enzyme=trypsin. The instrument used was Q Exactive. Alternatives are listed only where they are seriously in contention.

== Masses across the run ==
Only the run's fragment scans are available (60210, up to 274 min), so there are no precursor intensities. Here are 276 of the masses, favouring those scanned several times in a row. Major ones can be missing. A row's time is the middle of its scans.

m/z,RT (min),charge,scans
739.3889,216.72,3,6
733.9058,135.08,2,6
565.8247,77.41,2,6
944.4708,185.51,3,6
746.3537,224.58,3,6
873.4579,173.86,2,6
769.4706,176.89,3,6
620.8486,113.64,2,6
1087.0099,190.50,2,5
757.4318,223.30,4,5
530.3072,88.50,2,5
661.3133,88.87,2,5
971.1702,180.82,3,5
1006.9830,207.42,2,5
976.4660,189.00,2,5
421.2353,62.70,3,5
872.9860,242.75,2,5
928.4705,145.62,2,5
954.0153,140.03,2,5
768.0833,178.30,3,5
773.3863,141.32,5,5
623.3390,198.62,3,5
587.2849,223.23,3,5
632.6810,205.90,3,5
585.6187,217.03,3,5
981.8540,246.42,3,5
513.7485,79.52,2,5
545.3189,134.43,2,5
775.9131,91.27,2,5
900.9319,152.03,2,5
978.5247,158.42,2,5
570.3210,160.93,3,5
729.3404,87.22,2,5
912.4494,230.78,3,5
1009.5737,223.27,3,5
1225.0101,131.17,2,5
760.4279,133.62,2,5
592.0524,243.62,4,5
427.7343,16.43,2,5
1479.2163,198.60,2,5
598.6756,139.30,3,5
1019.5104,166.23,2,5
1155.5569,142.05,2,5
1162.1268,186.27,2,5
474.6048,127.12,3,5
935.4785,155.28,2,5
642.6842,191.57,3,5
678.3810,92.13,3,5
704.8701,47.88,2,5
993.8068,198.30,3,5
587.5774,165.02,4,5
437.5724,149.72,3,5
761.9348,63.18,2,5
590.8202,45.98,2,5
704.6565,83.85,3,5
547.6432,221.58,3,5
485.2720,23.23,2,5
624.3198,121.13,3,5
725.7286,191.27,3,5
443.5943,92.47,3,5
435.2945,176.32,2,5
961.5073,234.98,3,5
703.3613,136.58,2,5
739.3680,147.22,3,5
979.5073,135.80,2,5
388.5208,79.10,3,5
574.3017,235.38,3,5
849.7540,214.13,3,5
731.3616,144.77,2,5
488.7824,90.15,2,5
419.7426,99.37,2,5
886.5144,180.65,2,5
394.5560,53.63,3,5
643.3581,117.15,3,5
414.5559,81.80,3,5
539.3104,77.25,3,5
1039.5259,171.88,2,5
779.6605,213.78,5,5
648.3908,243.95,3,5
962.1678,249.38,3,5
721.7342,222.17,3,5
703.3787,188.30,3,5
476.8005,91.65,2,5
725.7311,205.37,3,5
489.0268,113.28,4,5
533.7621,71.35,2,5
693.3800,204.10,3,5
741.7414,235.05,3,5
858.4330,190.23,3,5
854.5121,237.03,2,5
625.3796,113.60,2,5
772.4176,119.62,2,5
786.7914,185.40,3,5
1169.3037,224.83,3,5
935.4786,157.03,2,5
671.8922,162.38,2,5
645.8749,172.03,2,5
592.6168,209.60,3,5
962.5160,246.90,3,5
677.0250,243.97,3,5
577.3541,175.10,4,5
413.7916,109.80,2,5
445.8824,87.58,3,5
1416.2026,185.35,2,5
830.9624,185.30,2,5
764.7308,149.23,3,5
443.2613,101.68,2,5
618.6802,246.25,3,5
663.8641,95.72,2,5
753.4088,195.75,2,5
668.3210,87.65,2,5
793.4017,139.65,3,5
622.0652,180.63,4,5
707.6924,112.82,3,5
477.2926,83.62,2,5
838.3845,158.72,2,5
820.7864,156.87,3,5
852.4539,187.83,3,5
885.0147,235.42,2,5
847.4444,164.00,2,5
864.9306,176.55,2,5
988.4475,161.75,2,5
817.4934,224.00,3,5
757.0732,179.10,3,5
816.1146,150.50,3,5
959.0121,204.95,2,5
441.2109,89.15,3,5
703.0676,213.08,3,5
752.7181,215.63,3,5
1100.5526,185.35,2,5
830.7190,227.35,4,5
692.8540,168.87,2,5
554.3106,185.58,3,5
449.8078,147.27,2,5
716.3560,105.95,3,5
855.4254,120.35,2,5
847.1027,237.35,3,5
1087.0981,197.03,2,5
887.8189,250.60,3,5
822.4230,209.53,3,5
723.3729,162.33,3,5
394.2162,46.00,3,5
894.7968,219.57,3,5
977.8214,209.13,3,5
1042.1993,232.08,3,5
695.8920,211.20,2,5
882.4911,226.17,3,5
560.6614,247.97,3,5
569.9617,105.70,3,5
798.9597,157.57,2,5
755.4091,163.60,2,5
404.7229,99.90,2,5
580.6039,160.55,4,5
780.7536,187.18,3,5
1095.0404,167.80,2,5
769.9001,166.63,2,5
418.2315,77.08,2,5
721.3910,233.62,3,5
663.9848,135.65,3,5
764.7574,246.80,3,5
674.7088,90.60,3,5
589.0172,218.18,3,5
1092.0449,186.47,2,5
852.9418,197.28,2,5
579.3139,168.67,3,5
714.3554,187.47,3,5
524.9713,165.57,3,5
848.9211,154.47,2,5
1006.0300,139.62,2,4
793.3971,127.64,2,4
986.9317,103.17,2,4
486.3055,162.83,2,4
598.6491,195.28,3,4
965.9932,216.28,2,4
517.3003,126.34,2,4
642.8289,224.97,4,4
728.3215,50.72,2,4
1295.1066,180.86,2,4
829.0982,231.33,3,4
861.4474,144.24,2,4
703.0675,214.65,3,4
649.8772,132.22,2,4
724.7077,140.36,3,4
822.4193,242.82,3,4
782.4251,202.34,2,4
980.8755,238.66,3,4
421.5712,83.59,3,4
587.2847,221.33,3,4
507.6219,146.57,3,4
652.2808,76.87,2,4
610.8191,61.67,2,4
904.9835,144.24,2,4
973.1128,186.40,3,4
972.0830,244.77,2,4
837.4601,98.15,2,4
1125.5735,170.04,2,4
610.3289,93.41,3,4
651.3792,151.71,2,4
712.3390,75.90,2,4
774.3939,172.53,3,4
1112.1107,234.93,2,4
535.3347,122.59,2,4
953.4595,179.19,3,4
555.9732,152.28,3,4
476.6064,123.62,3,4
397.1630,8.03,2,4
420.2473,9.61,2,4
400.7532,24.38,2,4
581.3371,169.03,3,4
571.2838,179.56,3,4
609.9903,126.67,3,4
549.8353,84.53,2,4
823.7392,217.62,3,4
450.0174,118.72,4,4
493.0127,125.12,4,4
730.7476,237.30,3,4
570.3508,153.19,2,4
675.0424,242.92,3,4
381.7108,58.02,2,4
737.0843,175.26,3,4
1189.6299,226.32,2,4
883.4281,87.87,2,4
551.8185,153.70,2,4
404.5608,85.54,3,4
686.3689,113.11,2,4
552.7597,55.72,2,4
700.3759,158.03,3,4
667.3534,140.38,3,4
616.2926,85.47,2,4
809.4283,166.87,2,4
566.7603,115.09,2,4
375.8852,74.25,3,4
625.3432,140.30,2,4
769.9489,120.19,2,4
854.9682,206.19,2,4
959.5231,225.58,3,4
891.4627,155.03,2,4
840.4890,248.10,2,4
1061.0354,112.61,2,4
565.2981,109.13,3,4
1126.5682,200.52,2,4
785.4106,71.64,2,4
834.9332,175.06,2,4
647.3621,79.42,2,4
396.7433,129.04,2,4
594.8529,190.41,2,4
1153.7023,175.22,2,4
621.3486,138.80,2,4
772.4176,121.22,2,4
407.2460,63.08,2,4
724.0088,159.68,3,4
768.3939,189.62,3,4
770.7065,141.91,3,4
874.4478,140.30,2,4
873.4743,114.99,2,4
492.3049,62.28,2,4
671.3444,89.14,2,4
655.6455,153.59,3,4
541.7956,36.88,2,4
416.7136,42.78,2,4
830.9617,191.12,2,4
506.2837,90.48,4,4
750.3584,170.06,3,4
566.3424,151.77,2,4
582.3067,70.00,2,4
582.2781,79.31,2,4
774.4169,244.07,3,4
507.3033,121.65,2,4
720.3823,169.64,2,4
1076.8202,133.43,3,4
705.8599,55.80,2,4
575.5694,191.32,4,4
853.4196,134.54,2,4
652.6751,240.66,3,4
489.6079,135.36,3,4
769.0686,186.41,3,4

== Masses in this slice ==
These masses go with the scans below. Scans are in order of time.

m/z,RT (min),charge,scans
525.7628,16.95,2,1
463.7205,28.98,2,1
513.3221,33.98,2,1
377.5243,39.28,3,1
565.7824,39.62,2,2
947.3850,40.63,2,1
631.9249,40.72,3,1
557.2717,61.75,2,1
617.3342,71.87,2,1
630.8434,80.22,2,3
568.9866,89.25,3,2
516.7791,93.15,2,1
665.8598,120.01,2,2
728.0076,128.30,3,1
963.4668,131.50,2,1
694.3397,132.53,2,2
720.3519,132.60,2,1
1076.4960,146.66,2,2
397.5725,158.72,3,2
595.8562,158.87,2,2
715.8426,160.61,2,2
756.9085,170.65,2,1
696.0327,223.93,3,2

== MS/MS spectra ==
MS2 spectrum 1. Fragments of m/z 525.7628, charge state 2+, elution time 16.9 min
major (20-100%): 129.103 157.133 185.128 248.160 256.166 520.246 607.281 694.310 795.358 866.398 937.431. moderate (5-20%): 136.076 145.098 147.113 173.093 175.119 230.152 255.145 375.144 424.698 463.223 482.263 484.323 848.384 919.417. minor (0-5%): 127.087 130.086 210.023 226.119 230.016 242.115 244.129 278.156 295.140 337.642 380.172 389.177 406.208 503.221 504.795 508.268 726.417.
Peptide matches:
* IAATSSGGGSSR (confidence 99%)
Fragment matches:
- 145.098: internal AT-CO
- 157.133: a(2)
- 173.093: internal AT
- 175.119: y(1)
- 185.128: b(2)
- 226.119: internal AAT-H2O
- 244.129: internal AAT
- 256.166: b(3)
- 295.140: y(7)-H2O++
- 389.177: y(4)-NH3
- 406.208: y(4)
- 424.698: y(10)-H2O++
- 463.223: y(5)
- 503.221: y(6)-NH3
- 520.246: y(6)
- 607.281: y(7)
- 694.310: y(8)
- 795.358: y(9)
- 848.384: y(10)-H2O
- 866.398: y(10)
- 919.417: y(11)-H2O
- 937.431: y(11)

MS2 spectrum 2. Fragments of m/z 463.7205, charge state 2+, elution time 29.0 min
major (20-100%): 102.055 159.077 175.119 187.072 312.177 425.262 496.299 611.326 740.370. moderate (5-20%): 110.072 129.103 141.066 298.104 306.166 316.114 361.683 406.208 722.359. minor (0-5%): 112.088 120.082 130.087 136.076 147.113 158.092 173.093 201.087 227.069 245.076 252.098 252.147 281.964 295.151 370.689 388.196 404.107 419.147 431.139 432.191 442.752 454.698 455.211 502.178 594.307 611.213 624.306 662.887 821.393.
Peptide matches:
* DAEDAIHR (confidence 75%)
Fragment matches:
- 102.055: imm(E)
- 110.072: imm(H)
- 112.088: imm(R-NH3)
- 158.092: y(1)-NH3
- 159.077: a(2)
- 173.093: internal AE-CO
- 175.119: y(1)
- 187.072: b(2)
- 201.087: internal AE
- 245.076: internal ED
- 295.151: y(2)-NH3
- 298.104: b(3)-H2O
- 306.166: y(5)++
- 312.177: y(2)
- 316.114: b(3)
- 361.683: y(6)-H2O++
- 370.689: y(6)++
- 406.208: y(7)++
- 425.262: y(3)
- 431.139: b(4)
- 455.211: prec-NH3++
- 496.299: y(4)
- 502.178: b(5)
- 594.307: y(5)-NH3
- 611.326: y(5)
- 722.359: y(6)-H2O
- 740.370: y(6)

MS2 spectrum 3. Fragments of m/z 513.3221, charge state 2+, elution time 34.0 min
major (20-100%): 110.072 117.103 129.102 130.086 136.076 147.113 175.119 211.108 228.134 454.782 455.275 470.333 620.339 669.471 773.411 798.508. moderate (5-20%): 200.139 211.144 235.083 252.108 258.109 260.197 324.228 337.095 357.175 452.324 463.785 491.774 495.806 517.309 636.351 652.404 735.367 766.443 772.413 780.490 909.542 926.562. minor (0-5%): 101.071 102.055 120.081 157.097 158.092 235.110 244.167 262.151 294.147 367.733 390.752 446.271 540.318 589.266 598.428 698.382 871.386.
Peptide matches:
* VQEAKPLIK (confidence 99%)
Fragment matches:
- 101.071: imm(Q)
- 102.055: imm(E)
- 129.102: y(1)-H2O
- 130.086: y(1)-NH3
- 147.113: y(1)
- 200.139: a(2)
- 211.108: b(2)-NH3
- 211.144: internal PL
- 228.134: b(2)
- 258.109: internal QE
- 260.197: y(2)
- 324.228: internal PLI
- 357.175: b(3)
- 390.752: y(7)-H2O++
- 452.324: y(4)-H2O
- 454.782: y(8)-H2O++
- 455.275: y(8)-NH3++
- 463.785: y(8)++
- 470.333: y(4)
- 598.428: y(5)
- 669.471: y(6)
- 766.443: b(7)
- 780.490: y(7)-H2O
- 798.508: y(7)
- 909.542: y(8)-NH3
- 926.562: y(8)

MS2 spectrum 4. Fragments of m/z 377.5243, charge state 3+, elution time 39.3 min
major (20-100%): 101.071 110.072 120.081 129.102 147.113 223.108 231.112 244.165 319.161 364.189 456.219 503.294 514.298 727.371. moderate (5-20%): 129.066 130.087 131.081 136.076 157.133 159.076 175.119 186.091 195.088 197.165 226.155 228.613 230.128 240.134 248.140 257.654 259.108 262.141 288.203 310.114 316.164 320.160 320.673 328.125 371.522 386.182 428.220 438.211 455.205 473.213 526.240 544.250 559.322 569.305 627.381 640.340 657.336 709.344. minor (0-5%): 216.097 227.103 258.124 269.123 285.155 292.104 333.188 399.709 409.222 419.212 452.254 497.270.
Peptide matches:
* QFGASAIHGDK (confidence 99%)
Fragment matches:
- 101.071: a(1)
- 110.072: imm(H)
- 120.081: imm(F)
- 129.066: internal GA
- 129.102: y(1)-H2O
- 130.087: y(1)-NH3
- 131.081: internal AS-CO
- 147.113: y(1)
- 159.076: internal AS
- 195.088: internal HG
- 216.097: internal GAS
- 228.613: y(4)++
- 248.140: a(2)
- 258.124: b(2)-H2O
- 259.108: b(2)-NH3
- 262.141: y(2)
- 285.155: y(5)++
- 310.114: internal HGD
- 319.161: y(3)
- 320.673: y(6)++
- 364.189: y(7)++
- 371.522: prec-H2O+++
- 386.182: b(4)-H2O
- 399.709: y(8)++
- 409.222: internal SAIH
- 419.212: y(9)-H2O++
- 428.220: y(9)++
- 438.211: y(4)-H2O
- 456.219: y(4)
- 473.213: b(5)-H2O
- 544.250: b(6)-H2O
- 569.305: y(5)
- 640.340: y(6)
- 657.336: b(7)-H2O
- 727.371: y(7)

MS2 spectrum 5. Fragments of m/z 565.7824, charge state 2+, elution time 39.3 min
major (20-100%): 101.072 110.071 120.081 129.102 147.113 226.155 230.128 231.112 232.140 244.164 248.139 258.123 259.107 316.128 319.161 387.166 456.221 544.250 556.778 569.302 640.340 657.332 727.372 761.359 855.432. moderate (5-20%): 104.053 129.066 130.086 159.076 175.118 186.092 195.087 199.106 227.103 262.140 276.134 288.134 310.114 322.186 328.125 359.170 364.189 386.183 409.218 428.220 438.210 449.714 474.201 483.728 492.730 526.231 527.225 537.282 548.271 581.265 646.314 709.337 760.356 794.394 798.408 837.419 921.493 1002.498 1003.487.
Same neutral mass as scan 4, at another charge and at about the same time. Recurring here: that scan's y(2), y(3), y(4), y(5), y(6), y(7), y(7)++ and y(9)++.
Peptide matches:
* QFGASAIHGDK (confidence 99%)
Fragment matches:
- 101.072: a(1)
- 110.071: imm(H)
- 120.081: imm(F)
- 129.066: internal GA
- 129.102: y(1)-H2O
- 130.086: y(1)-NH3
- 147.113: y(1)
- 159.076: internal AS
- 195.087: internal HG
- 248.139: a(2)
- 258.123: b(2)-H2O
- 259.107: b(2)-NH3
- 262.140: y(2)
- 276.134: b(2)
- 310.114: internal HGD
- 316.128: b(3)-NH3
- 319.161: y(3)
- 322.186: internal AIH
- 364.189: y(7)++
- 386.183: b(4)-H2O
- 387.166: b(4)-NH3
- 409.218: internal SAIH
- 428.220: y(9)++
- 438.210: y(4)-H2O
- 456.221: y(4)
- 474.201: b(5)-NH3
- 483.728: b(10)-H2O++
- 492.730: b(10)++
- 544.250: b(6)-H2O
- 556.778: prec-H2O++
- 569.302: y(5)
- 640.340: y(6)
- 657.332: b(7)-H2O
- 727.372: y(7)
- 794.394: b(8)-H2O
- 798.408: y(8)
- 837.419: y(9)-H2O
- 855.432: y(9)
- 1002.498: y(10)

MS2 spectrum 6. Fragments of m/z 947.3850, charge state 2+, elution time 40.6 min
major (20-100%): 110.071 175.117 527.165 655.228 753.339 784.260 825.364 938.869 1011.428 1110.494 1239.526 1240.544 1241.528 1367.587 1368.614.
Peptide matches:
* NC[+57.0215]DHQEVADNNC[+57.0215]VYR (confidence 90%)
Fragment matches:
- 110.071: imm(H)
- 175.117: y(1)
- 527.165: b(4)
- 655.228: b(5)
- 784.260: b(6)
- 825.364: y(6)
- 938.869: prec-NH3++
- 1011.428: y(8)
- 1110.494: y(9)
- 1239.526: y(10)
- 1367.587: y(11)

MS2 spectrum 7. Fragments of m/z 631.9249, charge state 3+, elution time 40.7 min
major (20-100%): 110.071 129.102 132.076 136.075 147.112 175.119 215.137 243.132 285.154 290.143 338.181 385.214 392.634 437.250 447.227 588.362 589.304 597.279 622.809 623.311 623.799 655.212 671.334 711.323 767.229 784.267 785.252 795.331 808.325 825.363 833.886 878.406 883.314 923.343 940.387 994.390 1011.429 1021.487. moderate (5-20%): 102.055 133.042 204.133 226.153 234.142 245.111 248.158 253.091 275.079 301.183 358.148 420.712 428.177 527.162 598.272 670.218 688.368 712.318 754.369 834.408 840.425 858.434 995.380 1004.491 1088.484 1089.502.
Same neutral mass as scan 6, in a different charge state and at about the same time. Shared peaks include scan 6's b(4), b(6), y(1), y(6) and y(8).
Peptide matches:
* NC[+57.0215]DHQEVADNNC[+57.0215]VYR (confidence 99%)
Fragment matches:
- 102.055: imm(E)
- 110.071: imm(H)
- 133.042: imm(C(cam))
- 136.075: imm(Y)
- 175.119: y(1)
- 253.091: internal DH
- 275.079: b(2)
- 338.181: y(2)
- 392.634: b(6)++
- 437.250: y(3)
- 527.162: b(4)
- 597.279: y(4)
- 711.323: y(5)
- 767.229: b(6)-NH3
- 784.267: b(6)
- 808.325: y(6)-NH3
- 825.363: y(6)
- 940.387: y(7)
- 994.390: y(8)-NH3
- 1011.429: y(8)

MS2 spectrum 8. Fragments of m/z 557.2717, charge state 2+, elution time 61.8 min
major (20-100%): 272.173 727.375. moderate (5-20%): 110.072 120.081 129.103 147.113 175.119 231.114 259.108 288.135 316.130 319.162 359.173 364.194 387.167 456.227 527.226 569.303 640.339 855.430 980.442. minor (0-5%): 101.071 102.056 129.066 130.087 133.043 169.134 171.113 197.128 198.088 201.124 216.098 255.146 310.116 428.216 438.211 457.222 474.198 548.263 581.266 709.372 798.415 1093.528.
Compared with scan 5, the neutral mass is about 17.02 Da lighter. Recurring here: scan 5's y(4), y(5), y(6), y(7), y(7)++, y(8), y(9) and y(9)++. Moved by the same mass: scan 5's b(2) to 259.108.
Peptide matches:
* [-17.0265]-QFGASAIHGDK (confidence 99%)
Fragment matches:
- 101.071: imm(Q)
- 110.072: imm(H)
- 120.081: imm(F)
- 129.066: internal GA
- 129.103: y(1)-H2O
- 130.087: y(1)-NH3
- 147.113: y(1)
- 198.088: internal GAS-H2O
- 216.098: internal GAS
- 231.114: a(2)
- 259.108: b(2)
- 288.135: a(3)
- 310.116: internal HGD
- 316.130: b(3)
- 319.162: y(3)
- 359.173: a(4)
- 364.194: y(7)++
- 387.167: b(4)
- 428.216: y(9)++
- 438.211: y(4)-H2O
- 456.227: y(4)
- 474.198: b(5)
- 527.226: b(6)-H2O
- 548.263: prec-H2O++
- 569.303: y(5)
- 640.339: y(6)
- 709.372: y(7)-H2O
- 727.375: y(7)
- 798.415: y(8)
- 855.430: y(9)

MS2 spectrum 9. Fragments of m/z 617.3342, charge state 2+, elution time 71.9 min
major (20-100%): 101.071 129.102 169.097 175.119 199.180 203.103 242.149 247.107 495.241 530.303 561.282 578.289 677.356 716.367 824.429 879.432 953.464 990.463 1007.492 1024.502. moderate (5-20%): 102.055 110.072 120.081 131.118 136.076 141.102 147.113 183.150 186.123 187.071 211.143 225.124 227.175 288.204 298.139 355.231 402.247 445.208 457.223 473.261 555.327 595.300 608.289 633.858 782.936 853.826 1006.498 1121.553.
Peptide matches:
* LLQYGEQNIR (confidence 99%)
Fragment matches:
- 101.071: imm(Q)
- 102.055: imm(E)
- 136.076: imm(Y)
- 175.119: y(1)
- 187.071: internal GE
- 199.180: a(2)
- 227.175: b(2)
- 242.149: internal LQ
- 288.204: y(2)
- 355.231: b(3)
- 402.247: y(3)
- 495.241: y(8)-H2O++
- 530.303: y(4)
- 716.367: y(6)
- 879.432: y(7)
- 990.463: y(8)-NH3
- 1007.492: y(8)
Likely also present: IPAEFVTSTNR/2 at m/z 617.83, with b(2) 211.143, y(5) 578.289, y(6) 677.356, y(7) 824.429, y(8) 953.464, y(9) 1024.502, y(10) 1121.553

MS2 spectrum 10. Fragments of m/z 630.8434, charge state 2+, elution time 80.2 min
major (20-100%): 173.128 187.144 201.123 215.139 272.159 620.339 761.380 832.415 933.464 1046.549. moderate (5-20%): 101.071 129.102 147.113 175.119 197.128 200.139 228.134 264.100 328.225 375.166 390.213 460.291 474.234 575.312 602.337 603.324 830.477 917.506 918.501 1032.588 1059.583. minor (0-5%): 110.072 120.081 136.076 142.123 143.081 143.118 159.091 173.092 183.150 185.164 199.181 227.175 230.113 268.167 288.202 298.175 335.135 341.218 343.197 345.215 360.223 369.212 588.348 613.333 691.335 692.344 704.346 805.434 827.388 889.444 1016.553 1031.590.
Peptide matches:
* TIITAGEDATIR (confidence 99%)
Fragment matches:
- 173.092: internal TA
- 175.119: y(1)
- 187.144: a(2)
- 197.128: b(2)-H2O
- 199.181: internal II-CO
- 215.139: b(2)
- 227.175: internal II
- 230.113: internal TAG
- 288.202: y(2)
- 328.225: b(3)
- 343.197: internal ITAG
- 460.291: y(4)
- 575.312: y(5)
- 704.346: y(6)
- 761.380: y(7)
- 832.415: y(8)
- 933.464: y(9)
- 1046.549: y(10)

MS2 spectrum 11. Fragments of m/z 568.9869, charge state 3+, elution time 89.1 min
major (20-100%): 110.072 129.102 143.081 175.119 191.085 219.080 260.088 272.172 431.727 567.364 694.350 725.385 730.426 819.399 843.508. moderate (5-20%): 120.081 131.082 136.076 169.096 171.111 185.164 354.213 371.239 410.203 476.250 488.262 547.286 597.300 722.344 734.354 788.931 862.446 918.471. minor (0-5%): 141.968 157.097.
Peptide matches:
* KPAEGELHLYPVPVR (confidence 99%)
Fragment matches:
- 110.072: imm(H)
- 136.076: imm(Y)
- 169.096: internal PA
- 175.119: y(1)
- 354.213: y(3)-NH3
- 371.239: y(3)
- 431.727: b(8)++
- 488.262: b(9)++
- 567.364: y(5)
- 725.385: b(7)
- 730.426: y(6)
- 788.931: y(14)++
- 843.508: y(7)
- 862.446: b(8)

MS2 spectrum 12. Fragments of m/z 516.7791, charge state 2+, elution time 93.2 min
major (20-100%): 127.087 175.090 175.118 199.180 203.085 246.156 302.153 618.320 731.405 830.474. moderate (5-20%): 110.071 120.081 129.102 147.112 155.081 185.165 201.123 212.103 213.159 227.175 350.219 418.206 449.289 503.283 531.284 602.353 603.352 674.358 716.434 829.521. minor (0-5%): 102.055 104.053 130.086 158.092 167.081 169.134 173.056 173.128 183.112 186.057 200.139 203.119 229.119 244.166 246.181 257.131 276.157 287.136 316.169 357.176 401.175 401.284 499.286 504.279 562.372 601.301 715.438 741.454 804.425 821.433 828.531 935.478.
Peptide matches:
* AMVLSLGDAR (confidence 99%)
Fragment matches:
- 104.053: imm(M)
- 158.092: y(1)-NH3
- 173.056: internal GD
- 173.128: internal LS-CO
- 175.090: a(2)
- 175.118: y(1)
- 183.112: internal LS-H2O
- 185.165: internal VL-CO
- 201.123: internal LS
- 203.085: b(2)
- 213.159: internal VL
- 246.156: y(2)
- 302.153: b(3)
- 357.176: internal LGDA
- 401.175: y(4)-NH3
- 418.206: y(4)
- 531.284: y(5)
- 618.320: y(6)
- 731.405: y(7)
- 830.474: y(8)
Likely also present: AMLLVEQVK/2 at m/z 515.80, with y(1) 147.112, y(2) 246.181, b(3) 316.169, y(4) 503.283, y(5) 602.353, y(6) 715.438

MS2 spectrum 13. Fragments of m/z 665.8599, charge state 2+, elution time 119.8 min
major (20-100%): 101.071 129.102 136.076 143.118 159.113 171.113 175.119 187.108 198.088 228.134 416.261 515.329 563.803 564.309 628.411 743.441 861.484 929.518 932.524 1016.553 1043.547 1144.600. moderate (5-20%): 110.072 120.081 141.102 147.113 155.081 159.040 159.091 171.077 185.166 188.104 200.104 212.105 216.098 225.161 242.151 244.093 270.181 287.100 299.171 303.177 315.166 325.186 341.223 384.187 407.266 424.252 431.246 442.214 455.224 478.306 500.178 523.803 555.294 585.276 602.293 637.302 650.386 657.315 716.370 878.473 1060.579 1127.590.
Peptide matches: no peptide assigned

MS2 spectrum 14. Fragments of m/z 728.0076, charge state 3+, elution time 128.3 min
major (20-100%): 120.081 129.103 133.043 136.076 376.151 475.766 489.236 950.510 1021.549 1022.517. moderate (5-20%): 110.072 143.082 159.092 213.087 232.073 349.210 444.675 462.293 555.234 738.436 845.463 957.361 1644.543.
Peptide matches: unknown

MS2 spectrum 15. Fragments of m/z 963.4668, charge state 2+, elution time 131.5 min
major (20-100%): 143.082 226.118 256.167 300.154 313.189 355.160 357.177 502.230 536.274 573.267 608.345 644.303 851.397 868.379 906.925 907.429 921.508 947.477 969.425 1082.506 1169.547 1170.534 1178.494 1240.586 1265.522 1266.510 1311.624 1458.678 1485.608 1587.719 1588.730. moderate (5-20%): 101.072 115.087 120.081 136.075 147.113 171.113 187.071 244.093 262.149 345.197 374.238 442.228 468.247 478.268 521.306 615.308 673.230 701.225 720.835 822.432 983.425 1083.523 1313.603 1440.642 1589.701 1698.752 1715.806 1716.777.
Peptide matches:
* IPQEFAASLTGGSFEESR (confidence 99%)
Fragment matches:
- 101.072: imm(Q)
- 120.081: imm(F)
- 262.149: y(2)
- 355.160: internal PQE
- 468.247: b(4)
- 502.230: y(4)-H2O
- 573.267: internal PQEFA
- 615.308: b(5)
- 644.303: internal PQEFAA
- 720.835: y(14)-H2O++
- 868.379: y(8)
- 906.925: y(17)++
- 907.429: y(17)++ M+1
- 969.425: y(9)
- 1082.506: y(10)
- 1169.547: y(11)
- 1240.586: y(12)
- 1311.624: y(13)
- 1458.678: y(14)
- 1587.719: y(15)
- 1588.730: y(15) M+1
- 1698.752: y(16)-NH3
- 1715.806: y(16)

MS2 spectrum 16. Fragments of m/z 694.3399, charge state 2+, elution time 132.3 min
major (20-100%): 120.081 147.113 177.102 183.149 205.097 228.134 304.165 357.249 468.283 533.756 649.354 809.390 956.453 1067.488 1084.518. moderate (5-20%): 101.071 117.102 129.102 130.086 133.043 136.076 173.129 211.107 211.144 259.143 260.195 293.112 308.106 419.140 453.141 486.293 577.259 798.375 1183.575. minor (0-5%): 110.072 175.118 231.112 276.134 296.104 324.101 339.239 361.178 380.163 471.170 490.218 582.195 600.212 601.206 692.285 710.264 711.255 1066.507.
Peptide matches:
* GFVQFC[+57.0215]YEPIK (confidence 99%)
Fragment matches:
- 101.071: imm(Q)
- 120.081: imm(F)
- 129.102: y(1)-H2O
- 130.086: y(1)-NH3
- 133.043: imm(C(cam))
- 136.076: imm(Y)
- 147.113: y(1)
- 177.102: a(2)
- 183.149: internal PI-CO
- 205.097: b(2)
- 211.144: internal PI
- 228.134: internal VQ
- 260.195: y(2)
- 276.134: internal QF
- 293.112: internal YE
- 296.104: internal C[+57.0215]Y-CO
- 304.165: b(3)
- 308.106: internal FC[+57.0215]
- 324.101: internal C[+57.0215]Y
- 339.239: y(3)-H2O
- 357.249: y(3)
- 453.141: internal C[+57.0215]YE
- 468.283: y(4)-H2O
- 471.170: internal FC[+57.0215]Y
- 486.293: y(4)
- 533.756: y(8)-H2O++
- 600.212: internal FC[+57.0215]YE
- 649.354: y(5)
- 809.390: y(6)
- 956.453: y(7)
- 1066.507: y(8)-H2O
- 1067.488: y(8)-NH3
- 1084.518: y(8)
- 1183.575: y(9)

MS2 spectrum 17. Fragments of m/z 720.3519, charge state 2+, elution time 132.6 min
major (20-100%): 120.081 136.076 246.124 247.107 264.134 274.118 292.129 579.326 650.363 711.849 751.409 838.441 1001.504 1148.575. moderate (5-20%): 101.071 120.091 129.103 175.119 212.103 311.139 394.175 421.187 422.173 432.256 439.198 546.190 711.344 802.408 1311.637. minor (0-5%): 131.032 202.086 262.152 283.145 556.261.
Peptide matches:
* QYFYSTAFGLSR (confidence 99%)
Fragment matches:
- 101.071: a(1)
- 120.081: imm(F)
- 136.076: imm(Y)
- 175.119: y(1)
- 262.152: y(2)
- 264.134: a(2)
- 274.118: b(2)-H2O
- 283.145: internal YF-CO
- 292.129: b(2)
- 311.139: internal YF
- 421.187: b(3)-H2O
- 422.173: b(3)-NH3
- 432.256: y(4)
- 439.198: b(3)
- 579.326: y(5)
- 650.363: y(6)
- 711.344: prec-H2O++
- 751.409: y(7)
- 838.441: y(8)
- 1001.504: y(9)
- 1148.575: y(10)
- 1311.637: y(11)

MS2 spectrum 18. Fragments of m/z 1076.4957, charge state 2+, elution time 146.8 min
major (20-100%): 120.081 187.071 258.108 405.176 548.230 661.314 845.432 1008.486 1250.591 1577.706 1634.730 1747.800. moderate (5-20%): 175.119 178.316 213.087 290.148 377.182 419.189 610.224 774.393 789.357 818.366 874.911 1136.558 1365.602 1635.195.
Peptide matches:
* DAAFLGPDDNQYAILEEDR (confidence 99%)
Fragment matches:
- 120.081: imm(F)
- 175.119: y(1)
- 187.071: b(2)
- 213.087: internal PD
- 258.108: b(3)
- 290.148: y(2)
- 377.182: a(4)
- 405.176: b(4)
- 419.189: y(3)
- 548.230: y(4)
- 661.314: y(5)
- 774.393: y(6)
- 789.357: y(13)++
- 845.432: y(7)
- 1008.486: y(8)
- 1136.558: y(9)
- 1250.591: y(10)
- 1577.706: y(13)
- 1634.730: y(14)
- 1747.800: y(15)

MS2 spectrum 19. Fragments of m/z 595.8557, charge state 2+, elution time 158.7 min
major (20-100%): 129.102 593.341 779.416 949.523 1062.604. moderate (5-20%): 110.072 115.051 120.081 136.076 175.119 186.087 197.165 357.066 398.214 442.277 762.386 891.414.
Peptide matches:
* KLGLWGLFTR (confidence 99%)
Fragment matches:
- 120.081: imm(F)
- 175.119: y(1)
- 593.341: y(5)
- 762.386: y(6)-NH3
- 779.416: y(6)
- 949.523: y(8)
- 1062.604: y(9)

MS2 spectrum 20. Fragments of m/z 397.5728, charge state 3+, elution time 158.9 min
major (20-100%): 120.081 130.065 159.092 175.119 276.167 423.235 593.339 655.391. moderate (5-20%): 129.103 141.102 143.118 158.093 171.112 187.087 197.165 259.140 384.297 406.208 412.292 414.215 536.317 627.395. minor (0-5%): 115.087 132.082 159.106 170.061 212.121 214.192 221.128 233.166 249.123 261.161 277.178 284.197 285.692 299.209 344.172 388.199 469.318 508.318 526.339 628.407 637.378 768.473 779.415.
Same neutral mass as scan 19, in a different charge state and at about the same time. Recurring here: scan 19's y(1), y(5) and y(6).
Peptide matches:
* KLGLWGLFTR (confidence 99%)
Fragment matches:
- 120.081: imm(F)
- 141.102: b(3)-H2O++
- 143.118: internal LG-CO
- 158.093: y(1)-NH3
- 159.092: imm(W)
- 171.112: internal LG
- 175.119: y(1)
- 212.121: y(3)++
- 214.192: a(2)
- 221.128: internal FT-CO
- 233.166: internal LF-CO
- 249.123: internal FT
- 259.140: y(2)-NH3
- 261.161: internal LF
- 276.167: y(2)
- 284.197: internal LGL
- 299.209: b(3)
- 384.297: a(4)
- 406.208: y(3)-NH3
- 412.292: b(4)
- 414.215: internal GLWG
- 423.235: y(3)
- 536.317: y(4)
- 593.339: y(5)
- 627.395: a(6)
- 637.378: b(6)-H2O
- 655.391: b(6)
- 768.473: b(7)
- 779.415: y(6)

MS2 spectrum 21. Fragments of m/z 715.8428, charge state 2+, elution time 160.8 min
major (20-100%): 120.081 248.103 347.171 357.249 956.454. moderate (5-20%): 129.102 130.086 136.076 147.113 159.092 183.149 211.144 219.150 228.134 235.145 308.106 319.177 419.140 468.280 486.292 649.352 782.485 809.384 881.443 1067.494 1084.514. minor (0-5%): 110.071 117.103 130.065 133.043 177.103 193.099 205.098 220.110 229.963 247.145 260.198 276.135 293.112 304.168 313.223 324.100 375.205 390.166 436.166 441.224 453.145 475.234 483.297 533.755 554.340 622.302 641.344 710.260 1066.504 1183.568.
Compared with scan 16, this peptide measures about 43.01 Da heavier. The peaks in common include scan 16's y(1), y(2), y(3), y(4), y(5), y(6), y(7) and y(8). Moved by the same mass: that scan's b(2) to 248.103, b(3) to 347.171.
Peptide matches:
* [+43.0058]-GFVQFC[+57.0215]YEPIK (confidence 85%)
Fragment matches:
- 120.081: imm(F)
- 129.102: y(1)-H2O
- 130.086: y(1)-NH3
- 133.043: imm(C(cam))
- 136.076: imm(Y)
- 147.113: y(1)
- 183.149: internal PI-CO
- 211.144: internal PI
- 219.150: internal FV-CO
- 220.110: a(2)
- 228.134: internal VQ
- 247.145: internal FV
- 248.103: b(2)
- 260.198: y(2)
- 276.135: internal QF
- 293.112: internal YE
- 308.106: internal FC[+57.0215]
- 319.177: a(3)
- 324.100: internal C[+57.0215]Y
- 347.171: b(3)
- 357.249: y(3)
- 375.205: internal FVQ
- 390.166: internal YEP
- 436.166: internal QFC[+57.0215]
- 453.145: internal C[+57.0215]YE
- 468.280: y(4)-H2O
- 475.234: b(4)
- 486.292: y(4)
- 533.755: y(8)-H2O++
- 622.302: b(5)
- 649.352: y(5)
- 809.384: y(6)
- 956.454: y(7)
- 1066.504: y(8)-H2O
- 1067.494: y(8)-NH3
- 1084.514: y(8)

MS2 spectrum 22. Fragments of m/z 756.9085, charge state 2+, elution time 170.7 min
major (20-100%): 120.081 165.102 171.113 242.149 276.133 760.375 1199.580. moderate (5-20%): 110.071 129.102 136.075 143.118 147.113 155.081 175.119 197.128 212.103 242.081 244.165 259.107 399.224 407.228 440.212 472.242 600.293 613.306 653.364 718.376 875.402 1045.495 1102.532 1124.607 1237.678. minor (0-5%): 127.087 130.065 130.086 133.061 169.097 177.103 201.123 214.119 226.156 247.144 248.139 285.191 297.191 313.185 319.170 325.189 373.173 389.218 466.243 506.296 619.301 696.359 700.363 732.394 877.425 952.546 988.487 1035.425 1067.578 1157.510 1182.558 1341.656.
Peptide matches:
* FQIGDSLVFVYPK (confidence 99%)
Fragment matches:
- 120.081: imm(F)
- 129.102: y(1)-H2O
- 130.086: y(1)-NH3
- 136.075: imm(Y)
- 147.113: y(1)
- 226.156: y(2)-H2O
- 244.165: y(2)
- 248.139: a(2)
- 259.107: b(2)-NH3
- 276.133: b(2)
- 373.173: internal IGDS
- 389.218: b(3)
- 407.228: y(3)
- 506.296: y(4)
- 653.364: y(5)
- 952.546: y(8)
- 1067.578: y(9)
- 1124.607: y(10)
- 1237.678: y(11)
Likely also present: VAAAPGGLDFFFGSR/2 at m/z 756.39, with b(2) 171.113, y(1) 175.119, b(3) 242.149, b(4) 313.185, y(3) 319.170, y(4) 466.243, y(5) 613.306, y(6) 760.375, y(7) 875.402, y(8) 988.487, y(10) 1102.532, y(11) 1199.580, y(13) 1341.656

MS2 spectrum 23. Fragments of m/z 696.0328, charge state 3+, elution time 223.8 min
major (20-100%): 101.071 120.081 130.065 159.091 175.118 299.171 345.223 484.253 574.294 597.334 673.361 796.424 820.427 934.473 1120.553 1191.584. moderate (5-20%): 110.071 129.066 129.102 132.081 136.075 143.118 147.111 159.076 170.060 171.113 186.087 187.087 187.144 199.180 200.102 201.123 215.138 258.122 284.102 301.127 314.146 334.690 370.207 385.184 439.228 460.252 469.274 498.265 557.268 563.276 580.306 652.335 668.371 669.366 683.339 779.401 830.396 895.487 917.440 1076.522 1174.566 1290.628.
Peptide matches:
* VAQNALAQVAWNFVNDGLR (confidence 98%)
Fragment matches:
- 101.071: imm(Q)
- 120.081: imm(F)
- 143.118: a(2)
- 159.091: imm(W)
- 171.113: b(2)
- 175.118: y(1)
- 186.087: internal NA
- 200.102: internal AQ
- 258.122: internal AW
- 299.171: b(3)
- 301.127: internal WN
- 314.146: internal AQN
- 345.223: y(3)
- 370.207: internal NALA
- 385.184: internal AQNA
- 460.252: y(4)
- 484.253: b(5)
- 557.268: y(5)-NH3
- 574.294: y(5)
- 580.306: b(6)-NH3
- 597.334: b(6)
- 668.371: b(7)
- 673.361: y(6)
- 779.401: b(8)-NH3
- 796.424: b(8)
- 820.427: y(7)
- 895.487: b(9)
- 917.440: y(8)-NH3
- 934.473: y(8)
- 1120.553: y(9)
- 1174.566: y(10)-NH3
- 1191.584: y(10)

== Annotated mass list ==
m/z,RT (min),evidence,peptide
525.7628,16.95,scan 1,IAATSSGGGSSR
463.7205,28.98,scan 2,DAEDAIHR (uncertain)
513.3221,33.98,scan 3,VQEAKPLIK
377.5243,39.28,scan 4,QFGASAIHGDK
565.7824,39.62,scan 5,QFGASAIHGDK
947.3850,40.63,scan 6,NC[+57.0215]DHQEVADNNC[+57.0215]VYR
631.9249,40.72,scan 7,NC[+57.0215]DHQEVADNNC[+57.0215]VYR
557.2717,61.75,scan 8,[-17.0265]-QFGASAIHGDK
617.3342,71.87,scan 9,LLQYGEQNIR
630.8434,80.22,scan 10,TIITAGEDATIR
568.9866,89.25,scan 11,KPAEGELHLYPVPVR
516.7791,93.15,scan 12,AMVLSLGDAR
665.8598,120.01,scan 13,unassigned
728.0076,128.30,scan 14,unassigned
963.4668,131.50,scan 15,IPQEFAASLTGGSFEESR
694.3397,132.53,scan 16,GFVQFC[+57.0215]YEPIK
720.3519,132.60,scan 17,QYFYSTAFGLSR
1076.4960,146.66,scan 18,DAAFLGPDDNQYAILEEDR
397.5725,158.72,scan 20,KLGLWGLFTR
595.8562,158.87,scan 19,KLGLWGLFTR
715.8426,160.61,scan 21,[+43.0058]-GFVQFC[+57.0215]YEPIK
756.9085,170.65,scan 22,FQIGDSLVFVYPK
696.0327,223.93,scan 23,VAQNALAQVAWNFVNDGLR